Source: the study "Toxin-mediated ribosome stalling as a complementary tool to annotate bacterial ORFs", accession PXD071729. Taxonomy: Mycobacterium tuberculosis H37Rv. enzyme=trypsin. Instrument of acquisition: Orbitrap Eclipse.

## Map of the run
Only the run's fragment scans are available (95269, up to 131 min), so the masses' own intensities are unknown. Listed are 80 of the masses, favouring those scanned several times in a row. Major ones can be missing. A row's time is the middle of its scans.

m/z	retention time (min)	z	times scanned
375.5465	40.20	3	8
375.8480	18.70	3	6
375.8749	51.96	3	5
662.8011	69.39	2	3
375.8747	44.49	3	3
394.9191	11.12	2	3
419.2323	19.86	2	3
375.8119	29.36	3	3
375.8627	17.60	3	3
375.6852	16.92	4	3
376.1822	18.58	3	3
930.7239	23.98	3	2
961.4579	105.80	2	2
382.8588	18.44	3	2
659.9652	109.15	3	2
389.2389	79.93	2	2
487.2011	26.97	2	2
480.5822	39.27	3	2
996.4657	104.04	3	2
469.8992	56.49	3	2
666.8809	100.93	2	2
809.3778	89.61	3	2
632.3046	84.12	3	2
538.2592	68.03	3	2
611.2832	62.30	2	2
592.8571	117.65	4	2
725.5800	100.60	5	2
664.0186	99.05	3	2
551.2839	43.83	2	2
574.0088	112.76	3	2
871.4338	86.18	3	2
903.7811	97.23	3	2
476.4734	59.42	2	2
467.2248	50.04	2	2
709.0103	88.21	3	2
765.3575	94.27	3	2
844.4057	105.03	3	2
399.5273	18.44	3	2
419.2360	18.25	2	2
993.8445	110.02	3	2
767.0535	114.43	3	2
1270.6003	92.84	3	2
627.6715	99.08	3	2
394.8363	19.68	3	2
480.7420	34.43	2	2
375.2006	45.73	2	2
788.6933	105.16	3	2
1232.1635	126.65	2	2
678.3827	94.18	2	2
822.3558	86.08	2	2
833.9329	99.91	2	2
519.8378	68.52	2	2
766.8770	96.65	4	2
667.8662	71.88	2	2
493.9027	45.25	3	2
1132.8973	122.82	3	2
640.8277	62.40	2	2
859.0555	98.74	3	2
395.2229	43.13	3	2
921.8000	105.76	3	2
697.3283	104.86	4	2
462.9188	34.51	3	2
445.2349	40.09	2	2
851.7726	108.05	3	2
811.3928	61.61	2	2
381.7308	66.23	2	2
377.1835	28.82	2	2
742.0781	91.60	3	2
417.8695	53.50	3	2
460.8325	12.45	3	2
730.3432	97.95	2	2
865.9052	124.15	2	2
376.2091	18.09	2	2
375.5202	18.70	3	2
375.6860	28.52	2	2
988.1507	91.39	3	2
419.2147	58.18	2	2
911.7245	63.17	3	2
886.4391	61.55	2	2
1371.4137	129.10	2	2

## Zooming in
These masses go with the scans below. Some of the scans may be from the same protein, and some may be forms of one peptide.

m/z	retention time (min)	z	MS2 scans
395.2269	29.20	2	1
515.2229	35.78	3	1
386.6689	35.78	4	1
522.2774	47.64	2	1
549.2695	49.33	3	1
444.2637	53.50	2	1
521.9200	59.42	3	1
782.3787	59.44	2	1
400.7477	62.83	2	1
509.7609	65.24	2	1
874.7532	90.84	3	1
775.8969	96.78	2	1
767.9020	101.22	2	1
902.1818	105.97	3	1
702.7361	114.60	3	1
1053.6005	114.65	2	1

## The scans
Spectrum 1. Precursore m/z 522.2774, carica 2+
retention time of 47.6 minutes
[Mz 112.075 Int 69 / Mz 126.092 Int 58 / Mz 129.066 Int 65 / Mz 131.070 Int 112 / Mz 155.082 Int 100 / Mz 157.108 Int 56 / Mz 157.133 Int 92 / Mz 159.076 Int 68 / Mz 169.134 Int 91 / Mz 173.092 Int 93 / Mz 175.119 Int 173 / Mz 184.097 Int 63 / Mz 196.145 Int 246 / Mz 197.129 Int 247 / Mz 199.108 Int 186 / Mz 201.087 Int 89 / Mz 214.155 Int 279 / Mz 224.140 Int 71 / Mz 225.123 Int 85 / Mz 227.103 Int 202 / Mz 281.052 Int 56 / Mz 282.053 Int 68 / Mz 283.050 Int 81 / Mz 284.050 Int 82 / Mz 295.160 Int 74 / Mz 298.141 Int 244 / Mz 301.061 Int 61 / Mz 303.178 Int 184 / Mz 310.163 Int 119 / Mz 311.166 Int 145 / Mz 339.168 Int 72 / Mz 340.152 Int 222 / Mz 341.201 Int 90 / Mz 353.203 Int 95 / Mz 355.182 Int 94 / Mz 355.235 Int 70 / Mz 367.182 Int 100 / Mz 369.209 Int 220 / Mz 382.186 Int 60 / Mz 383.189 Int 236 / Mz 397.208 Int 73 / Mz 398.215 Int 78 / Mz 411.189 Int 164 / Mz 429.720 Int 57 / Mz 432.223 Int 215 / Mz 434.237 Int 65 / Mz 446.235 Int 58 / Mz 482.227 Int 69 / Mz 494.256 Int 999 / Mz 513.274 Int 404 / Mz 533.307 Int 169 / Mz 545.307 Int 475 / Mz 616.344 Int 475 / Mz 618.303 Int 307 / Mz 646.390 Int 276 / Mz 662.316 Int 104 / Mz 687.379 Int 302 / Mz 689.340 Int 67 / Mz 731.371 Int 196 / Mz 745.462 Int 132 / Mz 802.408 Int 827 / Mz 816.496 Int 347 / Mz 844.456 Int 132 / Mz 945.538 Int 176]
Peptide call: QIDAALEAGR [confident]
Fragment ions:
802.408: y8
545.307: y5
616.344: y6
513.274: parent-H2O^2
687.379: y7
214.155: a2
340.152: b3-NH3
432.223: y4
303.178: y3
175.119: y1
411.189: b4-NH3
225.123: b2-NH3
339.168: b3-H2O
224.140: b2-H2O
482.227: b5-NH3
157.108: y1-H2O
Likely also present: PEAVIVSTAR, 2+, precursor 521.80. Ions: b2 227.103, b3 298.141, b4 397.208, y4 434.237, y5 533.307, y6 646.390, y7 745.462, y8 816.496, y9 945.538

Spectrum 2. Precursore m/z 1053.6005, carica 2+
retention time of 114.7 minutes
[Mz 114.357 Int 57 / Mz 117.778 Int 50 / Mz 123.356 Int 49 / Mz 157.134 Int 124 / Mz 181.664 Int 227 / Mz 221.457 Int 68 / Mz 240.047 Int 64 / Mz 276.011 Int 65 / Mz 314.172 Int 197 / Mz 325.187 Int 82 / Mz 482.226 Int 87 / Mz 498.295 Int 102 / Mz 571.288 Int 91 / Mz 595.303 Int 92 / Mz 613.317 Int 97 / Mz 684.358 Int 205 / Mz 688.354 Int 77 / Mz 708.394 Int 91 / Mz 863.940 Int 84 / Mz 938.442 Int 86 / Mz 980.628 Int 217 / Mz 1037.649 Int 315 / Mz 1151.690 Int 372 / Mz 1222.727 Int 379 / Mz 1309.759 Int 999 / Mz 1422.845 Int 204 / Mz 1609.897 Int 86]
Peptide call: ALELADAISANGPLAVQAILR [fairly confident]
Fragment ions:
1309.759: y13
1222.727: y12
1151.690: y11
1037.649: y10
980.628: y9
684.358: b7
1422.845: y14
314.172: b3
157.134: a2
498.295: b5
613.317: b6

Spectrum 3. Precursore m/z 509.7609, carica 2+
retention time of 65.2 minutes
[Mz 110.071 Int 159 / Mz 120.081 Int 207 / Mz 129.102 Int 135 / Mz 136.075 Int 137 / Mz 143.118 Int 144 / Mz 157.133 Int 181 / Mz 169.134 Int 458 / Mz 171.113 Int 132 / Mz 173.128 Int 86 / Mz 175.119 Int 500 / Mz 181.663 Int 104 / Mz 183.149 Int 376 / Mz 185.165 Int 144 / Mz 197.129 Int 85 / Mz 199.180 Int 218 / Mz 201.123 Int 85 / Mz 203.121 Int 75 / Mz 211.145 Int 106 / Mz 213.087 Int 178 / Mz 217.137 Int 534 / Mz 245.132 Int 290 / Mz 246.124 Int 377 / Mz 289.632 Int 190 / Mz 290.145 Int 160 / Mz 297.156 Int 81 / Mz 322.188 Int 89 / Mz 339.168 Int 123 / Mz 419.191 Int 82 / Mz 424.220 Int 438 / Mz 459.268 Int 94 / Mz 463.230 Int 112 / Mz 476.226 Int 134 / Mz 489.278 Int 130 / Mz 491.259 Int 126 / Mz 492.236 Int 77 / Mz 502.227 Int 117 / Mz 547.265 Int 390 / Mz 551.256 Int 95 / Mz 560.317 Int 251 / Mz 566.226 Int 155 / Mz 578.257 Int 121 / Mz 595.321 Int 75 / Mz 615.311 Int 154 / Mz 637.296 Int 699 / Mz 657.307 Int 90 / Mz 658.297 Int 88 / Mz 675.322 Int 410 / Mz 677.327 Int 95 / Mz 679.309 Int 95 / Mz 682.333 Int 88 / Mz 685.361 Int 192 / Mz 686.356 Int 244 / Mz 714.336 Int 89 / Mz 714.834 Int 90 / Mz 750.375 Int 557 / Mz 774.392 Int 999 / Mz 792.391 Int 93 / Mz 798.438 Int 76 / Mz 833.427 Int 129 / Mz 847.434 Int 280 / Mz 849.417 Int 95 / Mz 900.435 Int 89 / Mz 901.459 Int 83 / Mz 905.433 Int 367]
Peptide call: IMVQAWDR [confident]
Fragment ions:
774.392: y6
217.137: a2
175.119: y1
675.322: y5
547.265: y4
905.433: y7
245.132: b2
290.145: y2
476.226: y3
657.307: y5-H2O
658.297: y5-NH3

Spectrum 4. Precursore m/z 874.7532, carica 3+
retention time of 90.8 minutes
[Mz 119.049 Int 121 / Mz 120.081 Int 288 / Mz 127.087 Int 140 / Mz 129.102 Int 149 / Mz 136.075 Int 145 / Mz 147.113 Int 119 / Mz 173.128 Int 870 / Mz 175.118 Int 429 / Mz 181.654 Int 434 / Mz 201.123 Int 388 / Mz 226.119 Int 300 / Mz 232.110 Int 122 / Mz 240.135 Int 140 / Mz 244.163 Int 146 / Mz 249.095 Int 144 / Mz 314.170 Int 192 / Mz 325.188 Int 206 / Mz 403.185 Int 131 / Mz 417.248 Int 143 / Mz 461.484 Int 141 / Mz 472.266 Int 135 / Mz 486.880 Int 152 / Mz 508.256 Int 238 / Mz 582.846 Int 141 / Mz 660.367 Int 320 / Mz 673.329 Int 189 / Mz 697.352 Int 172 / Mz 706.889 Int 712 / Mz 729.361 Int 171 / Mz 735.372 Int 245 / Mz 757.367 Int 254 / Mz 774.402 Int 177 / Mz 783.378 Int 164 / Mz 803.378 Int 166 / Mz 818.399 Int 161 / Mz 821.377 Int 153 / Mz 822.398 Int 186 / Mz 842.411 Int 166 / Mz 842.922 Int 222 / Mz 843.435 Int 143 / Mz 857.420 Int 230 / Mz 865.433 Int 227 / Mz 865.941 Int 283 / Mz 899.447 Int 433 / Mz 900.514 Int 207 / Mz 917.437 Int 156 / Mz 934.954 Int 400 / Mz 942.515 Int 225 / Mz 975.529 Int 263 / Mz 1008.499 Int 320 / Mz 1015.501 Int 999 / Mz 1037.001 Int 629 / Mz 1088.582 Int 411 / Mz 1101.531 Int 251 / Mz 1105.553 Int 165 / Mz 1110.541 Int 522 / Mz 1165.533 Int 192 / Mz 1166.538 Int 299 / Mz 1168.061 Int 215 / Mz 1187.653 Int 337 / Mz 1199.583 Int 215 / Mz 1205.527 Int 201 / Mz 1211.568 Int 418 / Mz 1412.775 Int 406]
Peptide call: SLSDFGFANVDRNPSPGSLDEAQAK [confident]
Fragment ions:
1015.501: y10
173.128: a2
1037.001: y20^2
1110.541: y21^2
899.447: y17^2
1211.568: y23^2
934.954: y18^2
201.123: b2
1008.499: y19^2
120.081: immonium F
757.367: y7-NH3
1101.531: y21-H2O^2
735.372: y14^2
508.256: y10^2
1168.061: y22^2
1199.583: y12
774.402: y7
842.411: y16^2
129.102: y1-H2O
417.248: y4
843.435: y8-H2O
403.185: b4
147.113: y1

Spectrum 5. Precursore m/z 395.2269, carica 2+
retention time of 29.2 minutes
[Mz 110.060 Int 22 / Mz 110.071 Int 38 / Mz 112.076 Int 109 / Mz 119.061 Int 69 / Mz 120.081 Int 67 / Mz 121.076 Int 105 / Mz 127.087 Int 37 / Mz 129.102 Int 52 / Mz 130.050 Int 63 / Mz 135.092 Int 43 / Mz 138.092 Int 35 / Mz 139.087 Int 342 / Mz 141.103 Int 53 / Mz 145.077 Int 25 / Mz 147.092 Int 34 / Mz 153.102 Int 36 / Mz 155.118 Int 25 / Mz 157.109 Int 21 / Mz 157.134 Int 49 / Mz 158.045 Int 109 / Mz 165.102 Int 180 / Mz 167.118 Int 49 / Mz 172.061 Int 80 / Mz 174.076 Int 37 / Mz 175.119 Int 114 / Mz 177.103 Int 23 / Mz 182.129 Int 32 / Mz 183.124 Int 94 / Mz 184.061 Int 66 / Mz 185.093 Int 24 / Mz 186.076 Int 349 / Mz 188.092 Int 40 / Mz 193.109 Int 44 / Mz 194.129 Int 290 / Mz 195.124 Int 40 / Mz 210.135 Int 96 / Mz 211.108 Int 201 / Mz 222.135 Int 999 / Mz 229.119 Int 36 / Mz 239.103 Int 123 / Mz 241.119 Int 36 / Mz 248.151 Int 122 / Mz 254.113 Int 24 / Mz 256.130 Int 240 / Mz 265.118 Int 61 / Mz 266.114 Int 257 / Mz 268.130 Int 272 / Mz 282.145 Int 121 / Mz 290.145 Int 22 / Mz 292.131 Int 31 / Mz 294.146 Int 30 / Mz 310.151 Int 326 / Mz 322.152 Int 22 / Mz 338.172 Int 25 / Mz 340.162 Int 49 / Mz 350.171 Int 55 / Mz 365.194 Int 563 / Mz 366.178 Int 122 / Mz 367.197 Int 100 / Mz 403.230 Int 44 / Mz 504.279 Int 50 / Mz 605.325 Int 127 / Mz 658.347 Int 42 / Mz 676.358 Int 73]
Peptide call: LATTVER [fairly confident]
Fragment ions:
605.325: y5
175.119: y1
676.358: y6
504.279: y4
167.118: b2-H2O
157.134: a2
403.230: y3
658.347: y6-H2O
157.109: y1-H2O

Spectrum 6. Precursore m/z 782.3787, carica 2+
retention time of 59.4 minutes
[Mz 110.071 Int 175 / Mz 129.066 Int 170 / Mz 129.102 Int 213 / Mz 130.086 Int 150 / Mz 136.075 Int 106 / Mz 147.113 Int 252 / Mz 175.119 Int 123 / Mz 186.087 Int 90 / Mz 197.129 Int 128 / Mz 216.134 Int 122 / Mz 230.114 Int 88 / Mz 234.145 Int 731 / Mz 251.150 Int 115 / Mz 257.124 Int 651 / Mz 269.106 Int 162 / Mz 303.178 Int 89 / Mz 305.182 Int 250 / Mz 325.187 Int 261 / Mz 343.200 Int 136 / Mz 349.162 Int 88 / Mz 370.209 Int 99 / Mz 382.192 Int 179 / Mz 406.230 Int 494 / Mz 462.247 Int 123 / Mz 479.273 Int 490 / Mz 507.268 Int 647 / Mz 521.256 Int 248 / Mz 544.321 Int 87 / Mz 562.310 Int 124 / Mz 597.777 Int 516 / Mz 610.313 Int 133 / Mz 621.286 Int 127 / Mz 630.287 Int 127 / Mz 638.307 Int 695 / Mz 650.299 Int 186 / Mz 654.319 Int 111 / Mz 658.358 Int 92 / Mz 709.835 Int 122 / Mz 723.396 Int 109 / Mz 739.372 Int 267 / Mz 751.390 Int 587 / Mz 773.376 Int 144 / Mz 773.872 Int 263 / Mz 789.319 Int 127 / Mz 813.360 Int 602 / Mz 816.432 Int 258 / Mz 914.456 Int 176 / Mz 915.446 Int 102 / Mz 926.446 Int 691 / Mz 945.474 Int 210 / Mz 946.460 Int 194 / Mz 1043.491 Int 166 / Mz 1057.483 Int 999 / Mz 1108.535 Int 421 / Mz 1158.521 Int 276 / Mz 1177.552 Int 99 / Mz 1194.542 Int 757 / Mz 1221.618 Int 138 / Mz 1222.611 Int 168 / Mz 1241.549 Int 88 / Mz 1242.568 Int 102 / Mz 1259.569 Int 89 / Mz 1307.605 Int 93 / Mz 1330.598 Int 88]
Peptide call: AGQLHMIYEDTASK [confident]
Fragment ions:
1057.483: y9
1194.542: y10
234.145: y2
638.307: b6
926.446: y8
257.124: b3
507.268: b5
813.360: y7
751.390: b7
597.777: y10^2
406.230: y4
479.273: a5
1158.521: b10
773.872: parent-H2O^2 M+1
147.113: y1
305.182: y3
521.256: y5
129.102: y1-H2O
650.299: y6
382.192: internal LHM
914.456: b8
110.071: immonium H
129.066: b2
1043.491: b9
269.106: internal HM
130.086: y1-NH3
773.376: parent-H2O^2
610.313: a6
630.287: b11^2
621.286: b6-NH3
709.835: y12-NH3^2
216.134: y2-H2O
251.150: internal LH
654.319: y11^2
723.396: a7
136.075: immonium Y
370.209: b4
186.087: internal GQ
1259.569: b11
1330.598: b12
1241.549: b11-H2O

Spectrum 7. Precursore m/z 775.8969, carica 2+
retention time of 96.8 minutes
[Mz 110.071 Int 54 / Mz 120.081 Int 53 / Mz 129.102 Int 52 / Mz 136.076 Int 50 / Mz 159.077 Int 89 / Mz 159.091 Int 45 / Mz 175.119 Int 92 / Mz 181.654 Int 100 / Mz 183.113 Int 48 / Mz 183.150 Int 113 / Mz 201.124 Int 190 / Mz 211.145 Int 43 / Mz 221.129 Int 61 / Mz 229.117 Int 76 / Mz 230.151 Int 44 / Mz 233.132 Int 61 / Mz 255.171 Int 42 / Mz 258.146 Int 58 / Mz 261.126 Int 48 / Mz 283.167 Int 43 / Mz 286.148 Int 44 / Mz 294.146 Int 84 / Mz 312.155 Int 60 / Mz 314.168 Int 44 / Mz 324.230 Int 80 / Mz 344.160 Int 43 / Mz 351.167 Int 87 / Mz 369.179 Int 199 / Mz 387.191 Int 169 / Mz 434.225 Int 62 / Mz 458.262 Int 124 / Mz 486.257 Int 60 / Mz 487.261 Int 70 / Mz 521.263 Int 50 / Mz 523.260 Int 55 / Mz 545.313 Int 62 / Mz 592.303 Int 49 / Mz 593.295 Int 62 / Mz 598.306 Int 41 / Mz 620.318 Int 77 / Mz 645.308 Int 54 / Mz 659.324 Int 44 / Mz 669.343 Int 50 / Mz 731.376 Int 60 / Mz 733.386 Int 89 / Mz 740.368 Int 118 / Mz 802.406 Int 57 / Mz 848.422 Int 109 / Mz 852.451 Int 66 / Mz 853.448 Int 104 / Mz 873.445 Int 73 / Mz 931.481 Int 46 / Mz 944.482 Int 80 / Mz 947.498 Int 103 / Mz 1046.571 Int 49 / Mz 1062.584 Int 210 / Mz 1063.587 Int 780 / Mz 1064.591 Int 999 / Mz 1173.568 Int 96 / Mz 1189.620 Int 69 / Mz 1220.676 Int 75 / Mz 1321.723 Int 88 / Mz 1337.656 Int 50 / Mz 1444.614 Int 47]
Peptide call: M(ox)LTELVDLPGGSFR [fairly confident]
Fragment ions:
848.422: y8
947.498: y9
175.119: y1
733.386: y7
620.318: y6
1189.620: y11
233.132: a2
523.260: y5
120.081: immonium F
261.126: b2
931.481: b8
344.160: b3-H2O
Likely also present: EVTGVPILFASTGEK, 2+, precursor 774.42. Ions: b2 229.117, y4 434.225, b5 486.257, y8 852.451, y10 1062.584

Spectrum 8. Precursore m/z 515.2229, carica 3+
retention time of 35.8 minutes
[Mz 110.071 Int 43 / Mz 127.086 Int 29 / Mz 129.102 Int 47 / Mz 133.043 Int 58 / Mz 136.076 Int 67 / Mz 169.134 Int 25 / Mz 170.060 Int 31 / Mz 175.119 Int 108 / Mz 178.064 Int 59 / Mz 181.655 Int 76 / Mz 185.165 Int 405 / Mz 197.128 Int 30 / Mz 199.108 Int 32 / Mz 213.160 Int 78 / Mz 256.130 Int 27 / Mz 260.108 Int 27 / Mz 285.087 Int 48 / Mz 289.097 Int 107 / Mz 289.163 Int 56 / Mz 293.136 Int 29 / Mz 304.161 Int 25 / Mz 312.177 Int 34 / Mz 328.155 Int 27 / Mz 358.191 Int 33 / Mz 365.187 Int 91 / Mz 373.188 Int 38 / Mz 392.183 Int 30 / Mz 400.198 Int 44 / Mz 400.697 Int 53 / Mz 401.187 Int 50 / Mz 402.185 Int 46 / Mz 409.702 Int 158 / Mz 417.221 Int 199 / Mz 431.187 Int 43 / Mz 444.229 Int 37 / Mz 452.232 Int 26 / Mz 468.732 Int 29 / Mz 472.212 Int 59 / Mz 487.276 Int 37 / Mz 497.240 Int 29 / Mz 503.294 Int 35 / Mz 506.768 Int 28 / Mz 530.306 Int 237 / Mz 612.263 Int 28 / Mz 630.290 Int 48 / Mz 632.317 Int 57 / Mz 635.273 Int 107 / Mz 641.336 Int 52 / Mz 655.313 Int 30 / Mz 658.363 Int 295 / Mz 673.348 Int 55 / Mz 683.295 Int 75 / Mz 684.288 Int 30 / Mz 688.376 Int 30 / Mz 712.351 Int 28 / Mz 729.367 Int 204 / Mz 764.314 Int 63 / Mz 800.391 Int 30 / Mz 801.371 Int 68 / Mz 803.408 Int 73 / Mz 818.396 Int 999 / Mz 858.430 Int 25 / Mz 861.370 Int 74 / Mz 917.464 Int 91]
Peptide call: GGSHLC(cam)APEYC(cam)HR [fairly confident]
Fragment ions:
175.119: y1
635.273: y4
683.295: b7
861.370: y6
136.076: immonium Y
764.314: y5
472.212: y3
133.043: immonium C(cam)
110.071: immonium H
431.187: y6^2
312.177: y2
612.263: b6
452.232: b5
Likely also present: LVC(cam)QIQNR, 2+, precursor 515.78. Ions: b2 213.160, y2 289.163, b3 373.188, y3 417.221, y4 530.306, y5 658.363, y6 818.396, y7 917.464

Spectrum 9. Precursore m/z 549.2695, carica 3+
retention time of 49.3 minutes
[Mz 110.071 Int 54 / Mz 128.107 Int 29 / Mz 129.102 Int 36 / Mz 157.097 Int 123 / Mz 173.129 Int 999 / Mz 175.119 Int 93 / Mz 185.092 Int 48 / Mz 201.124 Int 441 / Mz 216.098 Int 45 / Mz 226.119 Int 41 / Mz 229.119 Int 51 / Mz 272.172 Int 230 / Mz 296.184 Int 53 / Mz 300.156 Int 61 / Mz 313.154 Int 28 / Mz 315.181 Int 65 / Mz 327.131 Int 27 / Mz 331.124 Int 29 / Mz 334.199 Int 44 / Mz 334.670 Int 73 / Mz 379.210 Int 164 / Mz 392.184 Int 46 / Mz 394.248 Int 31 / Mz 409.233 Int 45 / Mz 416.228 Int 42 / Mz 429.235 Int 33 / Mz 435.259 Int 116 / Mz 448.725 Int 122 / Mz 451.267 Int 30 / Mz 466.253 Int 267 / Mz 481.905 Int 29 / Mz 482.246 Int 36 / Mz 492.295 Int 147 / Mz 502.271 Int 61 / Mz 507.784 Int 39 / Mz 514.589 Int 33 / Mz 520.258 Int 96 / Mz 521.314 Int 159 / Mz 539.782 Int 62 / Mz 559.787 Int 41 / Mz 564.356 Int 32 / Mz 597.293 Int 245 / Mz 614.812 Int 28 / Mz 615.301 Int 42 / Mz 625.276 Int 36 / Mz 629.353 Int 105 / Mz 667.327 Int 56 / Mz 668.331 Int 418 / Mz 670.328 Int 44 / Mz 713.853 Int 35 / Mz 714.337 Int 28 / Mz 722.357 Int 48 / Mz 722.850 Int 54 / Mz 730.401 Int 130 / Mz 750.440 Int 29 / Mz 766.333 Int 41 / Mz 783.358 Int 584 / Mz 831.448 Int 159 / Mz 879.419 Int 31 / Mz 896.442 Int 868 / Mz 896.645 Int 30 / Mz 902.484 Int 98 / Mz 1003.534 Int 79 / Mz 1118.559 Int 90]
Peptide call: SPQSQDTATTHIGFR [confident]
Fragment ions:
379.210: y3
831.448: y7
492.295: y4
730.401: y6
157.097: a2
629.353: y5
902.484: y8
520.258: y14^3
175.119: y1
1118.559: y10
1003.534: y9
315.181: y5^2
502.271: y9^2
667.327: y12^2
722.850: y13-NH3^2
110.071: immonium H
722.357: y13-H2O^2
185.092: b2
615.301: y11-NH3^2
416.228: y7^2
559.787: y10^2
331.124: internal SQD
313.154: b3
614.812: y11-H2O^2
Likely also present: TVLDAMGHPR, 2+, precursor 548.78. Ions: b2 201.124, y2 272.172, y3 409.233, b4 429.235, y4 466.253, y5 597.293, y6 668.331, y7 783.358, y8 896.442

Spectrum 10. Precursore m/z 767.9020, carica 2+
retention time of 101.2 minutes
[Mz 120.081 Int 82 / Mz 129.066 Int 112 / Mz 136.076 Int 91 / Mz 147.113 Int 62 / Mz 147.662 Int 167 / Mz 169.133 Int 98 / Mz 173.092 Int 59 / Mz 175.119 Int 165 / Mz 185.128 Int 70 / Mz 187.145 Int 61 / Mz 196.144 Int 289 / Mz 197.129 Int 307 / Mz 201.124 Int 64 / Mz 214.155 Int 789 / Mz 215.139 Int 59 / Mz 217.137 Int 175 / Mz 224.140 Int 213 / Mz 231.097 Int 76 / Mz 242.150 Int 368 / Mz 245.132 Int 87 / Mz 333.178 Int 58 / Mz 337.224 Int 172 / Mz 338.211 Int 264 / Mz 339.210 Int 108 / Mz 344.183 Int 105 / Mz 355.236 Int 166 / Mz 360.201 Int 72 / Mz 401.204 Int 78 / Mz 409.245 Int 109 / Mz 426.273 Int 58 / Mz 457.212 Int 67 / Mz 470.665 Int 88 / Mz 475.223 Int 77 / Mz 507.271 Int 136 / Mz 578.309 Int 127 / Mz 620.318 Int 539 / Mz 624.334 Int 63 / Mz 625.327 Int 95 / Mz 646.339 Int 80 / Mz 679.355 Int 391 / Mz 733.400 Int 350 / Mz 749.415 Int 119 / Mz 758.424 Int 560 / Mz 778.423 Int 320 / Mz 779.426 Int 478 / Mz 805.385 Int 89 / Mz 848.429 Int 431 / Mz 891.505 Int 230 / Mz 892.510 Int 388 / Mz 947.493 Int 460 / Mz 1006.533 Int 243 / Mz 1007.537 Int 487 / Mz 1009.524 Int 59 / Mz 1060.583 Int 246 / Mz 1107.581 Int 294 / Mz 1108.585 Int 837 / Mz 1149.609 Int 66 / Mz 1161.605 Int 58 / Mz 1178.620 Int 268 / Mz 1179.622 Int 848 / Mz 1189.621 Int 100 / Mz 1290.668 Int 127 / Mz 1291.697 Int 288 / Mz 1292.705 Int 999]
Relative to scan 7, this peptide measures about 15.99 Da lighter. The peaks in common include scan 7's y1, y6, y7, y8, y9 and y11. Moved by the same mass: that scan's b2 to 245.132.
Peptide call: MLTELVDLPGGSFR [confident]
Fragment ions:
620.318: y6
947.493: y9
848.429: y8
733.400: y7
1060.583: y10
217.137: a2
175.119: y1
1290.668: y12
344.183: internal LTE
1189.621: y11
245.132: b2
120.081: immonium F
475.223: b4
457.212: b4-H2O
Likely also present: QILATDIVTAFGQR, 2+, precursor 766.93. Ions: b2 242.150, b3 355.236, y3 360.201, b4 426.273, y4 507.271, y5 578.309, y6 679.355, y7 778.423, y8 891.505, y9 1006.533, y10 1107.581, y11 1178.620, y12 1291.697

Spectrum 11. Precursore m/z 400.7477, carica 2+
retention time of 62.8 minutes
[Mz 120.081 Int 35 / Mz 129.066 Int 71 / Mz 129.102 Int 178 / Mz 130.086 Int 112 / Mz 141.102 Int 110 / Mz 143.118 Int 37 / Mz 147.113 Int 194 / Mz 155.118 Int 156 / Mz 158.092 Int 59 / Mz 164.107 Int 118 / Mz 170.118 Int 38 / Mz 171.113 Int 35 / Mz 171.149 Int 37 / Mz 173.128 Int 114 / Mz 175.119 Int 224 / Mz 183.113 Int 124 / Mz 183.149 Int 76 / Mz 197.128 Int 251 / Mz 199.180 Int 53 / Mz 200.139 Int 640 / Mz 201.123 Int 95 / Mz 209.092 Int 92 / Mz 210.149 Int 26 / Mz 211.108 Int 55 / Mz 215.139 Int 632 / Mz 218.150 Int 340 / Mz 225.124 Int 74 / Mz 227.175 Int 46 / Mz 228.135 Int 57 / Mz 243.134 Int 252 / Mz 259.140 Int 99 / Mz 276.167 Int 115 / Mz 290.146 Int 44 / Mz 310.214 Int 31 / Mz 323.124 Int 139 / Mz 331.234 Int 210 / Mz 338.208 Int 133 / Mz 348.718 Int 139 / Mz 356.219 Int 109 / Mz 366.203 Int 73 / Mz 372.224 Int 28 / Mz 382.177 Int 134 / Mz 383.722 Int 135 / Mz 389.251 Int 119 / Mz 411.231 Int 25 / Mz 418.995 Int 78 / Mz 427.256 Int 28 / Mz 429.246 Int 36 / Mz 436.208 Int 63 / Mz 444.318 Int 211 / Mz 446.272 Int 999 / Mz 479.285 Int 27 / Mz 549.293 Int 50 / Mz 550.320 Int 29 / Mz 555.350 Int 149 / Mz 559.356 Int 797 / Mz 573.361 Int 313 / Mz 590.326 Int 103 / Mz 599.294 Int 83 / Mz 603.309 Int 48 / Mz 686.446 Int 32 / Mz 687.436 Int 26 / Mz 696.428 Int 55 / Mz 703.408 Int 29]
Peptide call: NIELLAK [confident]
Fragment ions:
200.139: a2
218.150: y2
573.361: y5
444.318: y4
331.234: y3
147.113: y1
129.102: y1-H2O
555.350: y5-H2O
130.086: y1-NH3
201.123: y2-NH3
228.135: b2
211.108: b2-NH3
686.446: y6
427.256: internal ELLA
Likely also present: EILGLTR, 2+, precursor 401.25. Ions: y1 175.119, b2 243.134, y2 276.167, b3 356.219, y3 389.251, y4 446.272, y5 559.356

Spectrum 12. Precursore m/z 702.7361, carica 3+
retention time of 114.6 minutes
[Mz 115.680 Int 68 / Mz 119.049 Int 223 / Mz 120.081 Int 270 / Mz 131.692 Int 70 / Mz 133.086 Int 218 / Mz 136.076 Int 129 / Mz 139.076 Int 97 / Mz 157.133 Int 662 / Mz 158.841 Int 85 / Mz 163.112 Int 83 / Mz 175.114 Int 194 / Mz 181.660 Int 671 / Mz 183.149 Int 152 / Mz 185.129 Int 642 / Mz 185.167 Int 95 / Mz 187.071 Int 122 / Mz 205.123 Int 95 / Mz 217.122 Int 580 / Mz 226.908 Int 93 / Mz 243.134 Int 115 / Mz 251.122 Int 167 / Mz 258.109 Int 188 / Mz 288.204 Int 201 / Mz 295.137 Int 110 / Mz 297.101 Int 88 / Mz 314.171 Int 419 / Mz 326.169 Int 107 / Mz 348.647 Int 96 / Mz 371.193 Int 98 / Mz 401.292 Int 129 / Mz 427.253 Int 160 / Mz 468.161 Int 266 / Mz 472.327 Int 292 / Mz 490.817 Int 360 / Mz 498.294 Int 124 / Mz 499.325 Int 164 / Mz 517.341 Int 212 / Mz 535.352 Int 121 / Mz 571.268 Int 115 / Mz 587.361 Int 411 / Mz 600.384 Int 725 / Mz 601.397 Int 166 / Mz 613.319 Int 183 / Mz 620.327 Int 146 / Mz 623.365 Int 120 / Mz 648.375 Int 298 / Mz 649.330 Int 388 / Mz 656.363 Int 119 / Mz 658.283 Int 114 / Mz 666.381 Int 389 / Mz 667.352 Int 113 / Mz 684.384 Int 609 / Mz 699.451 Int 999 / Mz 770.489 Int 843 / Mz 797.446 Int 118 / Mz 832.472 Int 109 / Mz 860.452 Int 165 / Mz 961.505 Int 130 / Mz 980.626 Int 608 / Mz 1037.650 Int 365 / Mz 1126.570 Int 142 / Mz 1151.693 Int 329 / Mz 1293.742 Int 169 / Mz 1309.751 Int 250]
Same neutral mass as scan 2, in a different charge state and at about the same time. The peaks in common include that scan's b3, b5, b6, y9, y10, y11 and y13.
Peptide call: ALELADAISANGPLAVQAILR [confident]
Fragment ions:
699.451: y6
770.489: y7
600.384: y5
157.133: a2
185.129: b2
980.626: y9
314.171: b3
1037.650: y10
490.817: y9^2
1151.693: y11
472.327: y4
1309.751: y13
288.204: y2
258.109: internal ADA
613.319: b6
427.253: b4
1126.570: b12
401.292: y3
498.294: b5
187.071: internal AD
797.446: b8
243.134: internal LE
371.193: internal LADA

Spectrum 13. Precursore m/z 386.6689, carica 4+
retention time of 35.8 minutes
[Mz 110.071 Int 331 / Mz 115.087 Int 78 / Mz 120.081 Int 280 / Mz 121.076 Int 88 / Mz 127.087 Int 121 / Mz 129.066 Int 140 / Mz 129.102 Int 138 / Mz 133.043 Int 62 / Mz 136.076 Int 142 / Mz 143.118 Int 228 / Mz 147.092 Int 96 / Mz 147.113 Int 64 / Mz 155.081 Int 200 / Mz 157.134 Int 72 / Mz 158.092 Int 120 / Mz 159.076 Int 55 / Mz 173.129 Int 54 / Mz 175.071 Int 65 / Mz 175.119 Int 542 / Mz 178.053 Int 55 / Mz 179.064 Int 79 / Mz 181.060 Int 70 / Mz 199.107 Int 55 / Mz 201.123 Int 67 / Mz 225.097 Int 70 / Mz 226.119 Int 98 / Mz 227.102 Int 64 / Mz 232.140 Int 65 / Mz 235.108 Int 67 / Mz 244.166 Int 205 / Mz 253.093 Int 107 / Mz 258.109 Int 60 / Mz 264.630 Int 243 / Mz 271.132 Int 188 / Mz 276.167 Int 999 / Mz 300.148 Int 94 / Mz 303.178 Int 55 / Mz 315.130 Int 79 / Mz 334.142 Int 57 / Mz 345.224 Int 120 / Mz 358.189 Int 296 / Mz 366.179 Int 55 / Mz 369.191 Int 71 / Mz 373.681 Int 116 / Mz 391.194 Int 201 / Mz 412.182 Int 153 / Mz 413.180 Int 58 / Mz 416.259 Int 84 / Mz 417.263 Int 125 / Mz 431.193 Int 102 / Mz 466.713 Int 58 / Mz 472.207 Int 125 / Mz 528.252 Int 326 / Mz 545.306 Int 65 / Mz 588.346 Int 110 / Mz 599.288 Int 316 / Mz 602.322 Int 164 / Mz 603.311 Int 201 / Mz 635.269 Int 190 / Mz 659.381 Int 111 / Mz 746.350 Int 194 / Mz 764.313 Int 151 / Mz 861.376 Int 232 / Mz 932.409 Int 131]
Same neutral mass as scan 8, at another charge and at about the same time. Shared peaks include that scan's y1, y3, y4, y5, y6 and y6^2.
Peptide call: GGSHLC(cam)APEYC(cam)HR [confident]
Fragment ions:
175.119: y1
110.071: immonium H
861.376: y6
635.269: y4
764.313: y5
136.076: immonium Y
932.409: y7
472.207: y3
158.092: y1-NH3
431.193: y6^2
133.043: immonium C(cam)
466.713: y7^2

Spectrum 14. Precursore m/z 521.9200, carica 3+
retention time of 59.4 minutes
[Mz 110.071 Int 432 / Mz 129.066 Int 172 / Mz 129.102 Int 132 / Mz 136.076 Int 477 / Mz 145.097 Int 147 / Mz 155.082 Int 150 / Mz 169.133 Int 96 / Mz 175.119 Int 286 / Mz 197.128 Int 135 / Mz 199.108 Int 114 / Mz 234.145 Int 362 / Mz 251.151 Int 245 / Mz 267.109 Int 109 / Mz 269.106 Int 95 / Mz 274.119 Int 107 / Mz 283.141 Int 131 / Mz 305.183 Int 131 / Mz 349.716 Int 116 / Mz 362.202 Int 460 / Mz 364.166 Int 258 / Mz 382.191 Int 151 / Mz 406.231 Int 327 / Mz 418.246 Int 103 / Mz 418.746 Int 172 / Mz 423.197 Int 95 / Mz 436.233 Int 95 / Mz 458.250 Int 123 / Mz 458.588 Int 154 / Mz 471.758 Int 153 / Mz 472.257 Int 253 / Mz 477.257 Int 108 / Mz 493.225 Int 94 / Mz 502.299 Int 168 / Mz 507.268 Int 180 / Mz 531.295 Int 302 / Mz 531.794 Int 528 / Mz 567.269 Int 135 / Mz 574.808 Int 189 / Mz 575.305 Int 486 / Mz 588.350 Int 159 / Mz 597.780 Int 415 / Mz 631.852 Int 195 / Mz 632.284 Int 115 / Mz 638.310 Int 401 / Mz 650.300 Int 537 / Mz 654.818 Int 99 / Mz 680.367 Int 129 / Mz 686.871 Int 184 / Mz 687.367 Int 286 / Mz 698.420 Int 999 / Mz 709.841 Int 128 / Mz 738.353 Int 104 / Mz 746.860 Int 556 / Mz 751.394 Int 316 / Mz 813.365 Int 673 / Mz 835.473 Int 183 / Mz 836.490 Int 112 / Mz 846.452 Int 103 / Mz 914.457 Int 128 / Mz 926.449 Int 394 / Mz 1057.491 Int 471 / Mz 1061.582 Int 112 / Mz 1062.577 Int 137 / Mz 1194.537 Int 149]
Same neutral mass as scan 6, in a different charge state and at about the same time. Recurring here: that scan's y2, y3, y4, y6, y7, y8, y9 and y10^2.
Peptide call: AGQLHMIYEDTASK [confident]
Fragment ions:
813.365: y7
746.860: y13^2
650.300: y6
136.076: immonium Y
1057.491: y9
110.071: immonium H
597.780: y10^2
638.310: b6
926.449: y8
234.145: y2
406.231: y4
751.394: b7
251.151: internal LH
507.268: b5
129.066: b2
382.191: internal LHM
129.102: y1-H2O
305.183: y3
914.457: b8
709.841: y12-NH3^2
632.284: y6-H2O
738.353: y13-NH3^2
269.106: internal HM
436.233: internal GQLH

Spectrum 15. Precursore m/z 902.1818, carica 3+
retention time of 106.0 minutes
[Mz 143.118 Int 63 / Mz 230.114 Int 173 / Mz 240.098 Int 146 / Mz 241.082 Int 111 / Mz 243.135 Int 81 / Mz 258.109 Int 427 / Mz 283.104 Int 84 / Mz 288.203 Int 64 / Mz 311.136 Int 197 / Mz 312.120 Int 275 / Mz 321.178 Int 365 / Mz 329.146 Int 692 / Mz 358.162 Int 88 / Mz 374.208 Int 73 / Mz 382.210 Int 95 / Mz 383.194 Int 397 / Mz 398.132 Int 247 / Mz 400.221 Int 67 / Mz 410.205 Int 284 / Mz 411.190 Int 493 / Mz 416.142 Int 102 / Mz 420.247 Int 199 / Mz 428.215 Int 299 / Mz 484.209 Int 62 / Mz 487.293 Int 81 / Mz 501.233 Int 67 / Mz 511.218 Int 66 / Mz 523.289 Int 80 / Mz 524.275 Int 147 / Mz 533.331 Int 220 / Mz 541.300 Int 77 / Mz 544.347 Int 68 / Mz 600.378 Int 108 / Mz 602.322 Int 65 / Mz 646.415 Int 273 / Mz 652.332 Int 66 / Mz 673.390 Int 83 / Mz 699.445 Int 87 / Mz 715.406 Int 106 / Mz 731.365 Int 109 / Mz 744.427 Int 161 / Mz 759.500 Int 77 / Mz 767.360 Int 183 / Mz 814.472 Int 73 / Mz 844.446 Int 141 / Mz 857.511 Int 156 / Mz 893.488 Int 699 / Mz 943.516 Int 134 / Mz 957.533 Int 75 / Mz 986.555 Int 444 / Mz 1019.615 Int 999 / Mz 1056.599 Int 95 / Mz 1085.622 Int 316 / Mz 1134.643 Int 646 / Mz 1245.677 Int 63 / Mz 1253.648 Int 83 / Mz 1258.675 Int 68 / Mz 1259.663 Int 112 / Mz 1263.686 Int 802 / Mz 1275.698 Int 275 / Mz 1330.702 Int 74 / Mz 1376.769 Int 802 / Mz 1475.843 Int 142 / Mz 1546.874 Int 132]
Peptide call: LTKPLIAAVEGPAIAGGTEILQGTDIR [tentative]
Fragment ions:
1019.615: b10-NH3
1259.663: y12
1330.702: y13
288.203: y2
1245.677: y25^2
Likely also present: QEAVLEDPYILLVSSK, 2+, precursor 902.49. Ions: b2 258.109, y3 321.178, b3 329.146, y4 420.247, b4 428.215, y5 533.331, b5 541.300, y6 646.415, y7 759.500, y10 1134.643, y11 1263.686, y12 1376.769, y13 1475.843, y14 1546.874

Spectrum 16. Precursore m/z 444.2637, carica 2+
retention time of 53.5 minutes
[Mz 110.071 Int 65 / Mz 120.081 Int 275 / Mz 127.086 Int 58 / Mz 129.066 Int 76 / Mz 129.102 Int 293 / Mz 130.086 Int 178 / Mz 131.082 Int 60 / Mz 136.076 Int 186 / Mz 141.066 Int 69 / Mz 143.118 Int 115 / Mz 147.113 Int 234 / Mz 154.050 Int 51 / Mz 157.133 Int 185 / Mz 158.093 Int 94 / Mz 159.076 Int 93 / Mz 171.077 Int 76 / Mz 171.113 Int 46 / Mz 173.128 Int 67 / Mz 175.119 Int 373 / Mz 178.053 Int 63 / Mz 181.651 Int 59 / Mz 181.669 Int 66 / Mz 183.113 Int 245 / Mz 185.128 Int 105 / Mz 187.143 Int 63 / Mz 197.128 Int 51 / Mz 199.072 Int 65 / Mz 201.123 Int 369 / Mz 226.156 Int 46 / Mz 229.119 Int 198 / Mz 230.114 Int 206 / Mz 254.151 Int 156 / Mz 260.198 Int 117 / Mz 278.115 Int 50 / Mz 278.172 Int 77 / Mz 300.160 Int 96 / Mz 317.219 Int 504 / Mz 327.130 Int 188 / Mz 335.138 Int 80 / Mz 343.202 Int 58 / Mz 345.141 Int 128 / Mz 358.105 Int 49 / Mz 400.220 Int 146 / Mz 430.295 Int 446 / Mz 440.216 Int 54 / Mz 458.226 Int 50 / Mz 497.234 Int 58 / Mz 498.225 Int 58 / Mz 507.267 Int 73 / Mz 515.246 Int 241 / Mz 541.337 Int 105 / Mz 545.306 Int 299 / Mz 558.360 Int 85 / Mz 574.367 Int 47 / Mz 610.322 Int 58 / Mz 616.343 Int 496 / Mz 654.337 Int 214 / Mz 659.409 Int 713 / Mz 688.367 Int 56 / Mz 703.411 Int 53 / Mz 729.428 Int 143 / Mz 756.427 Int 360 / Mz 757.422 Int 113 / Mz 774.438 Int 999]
Peptide call: IDTQIGIK [confident]
Fragment ions:
774.438: y7
659.409: y6
317.219: y3
201.123: a2
756.427: y7-H2O
129.102: y1-H2O
147.113: y1
230.114: internal TQ
229.119: b2
327.130: internal DTQ-H2O
130.086: y1-NH3
400.220: internal TQIG
345.141: internal DTQ
260.198: y2
143.118: internal IG-CO
541.337: y5-NH3
558.360: y5
610.322: b6-H2O
440.216: b4-H2O
458.226: b4
171.113: internal IG

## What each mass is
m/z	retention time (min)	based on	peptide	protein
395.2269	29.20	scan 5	LATTVER	Rv2565 (or a close relative)
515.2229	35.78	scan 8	GGSHLC(cam)APEYC(cam)HR	Rv0712
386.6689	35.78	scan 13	GGSHLC(cam)APEYC(cam)HR	Rv0712
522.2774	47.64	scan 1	QIDAALEAGR	Rv2565 (or a close relative)
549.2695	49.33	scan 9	SPQSQDTATTHIGFR	Rv0712
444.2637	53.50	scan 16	IDTQIGIK	echA19
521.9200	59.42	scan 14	AGQLHMIYEDTASK	esxC
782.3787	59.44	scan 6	AGQLHMIYEDTASK	esxC
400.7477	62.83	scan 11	NIELLAK	tcmO
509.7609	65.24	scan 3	IMVQAWDR	echA19
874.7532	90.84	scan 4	SLSDFGFANVDRNPSPGSLDEAQAK	Rv0759c
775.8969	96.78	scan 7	M(ox)LTELVDLPGGSFR	Rv0712
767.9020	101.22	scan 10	MLTELVDLPGGSFR	Rv0712
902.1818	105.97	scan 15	LTKPLIAAVEGPAIAGGTEILQGTDIR (uncertain)	echA19, if the peptide is right
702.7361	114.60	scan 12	ALELADAISANGPLAVQAILR	echA19
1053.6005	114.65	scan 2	ALELADAISANGPLAVQAILR	echA19

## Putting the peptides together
- Scans 1 and 5: 2 peptides of Uncharacterized NTE family protein Rv2565 (Rv2565, P9WIY7). These scans cover residues 36-42 and 559-568 of its 583 residues. Each could also come from a close relative.
- Scans 2, 3, 12 and 16: 3 peptides of Enoyl-CoA hydratase EchA19 (echA19, O53561). These scans cover residues 39-46, 198-218 and 234-241 of its 266 residues. Scan 15 may belong here too.
- Scans 7, 8, 9, 10 and 13: 3 peptides of Formylglycine-generating enzyme (Rv0712, I6Y8I5). These scans cover residues 1-14, 258-270 and 277-291 of its 299 residues.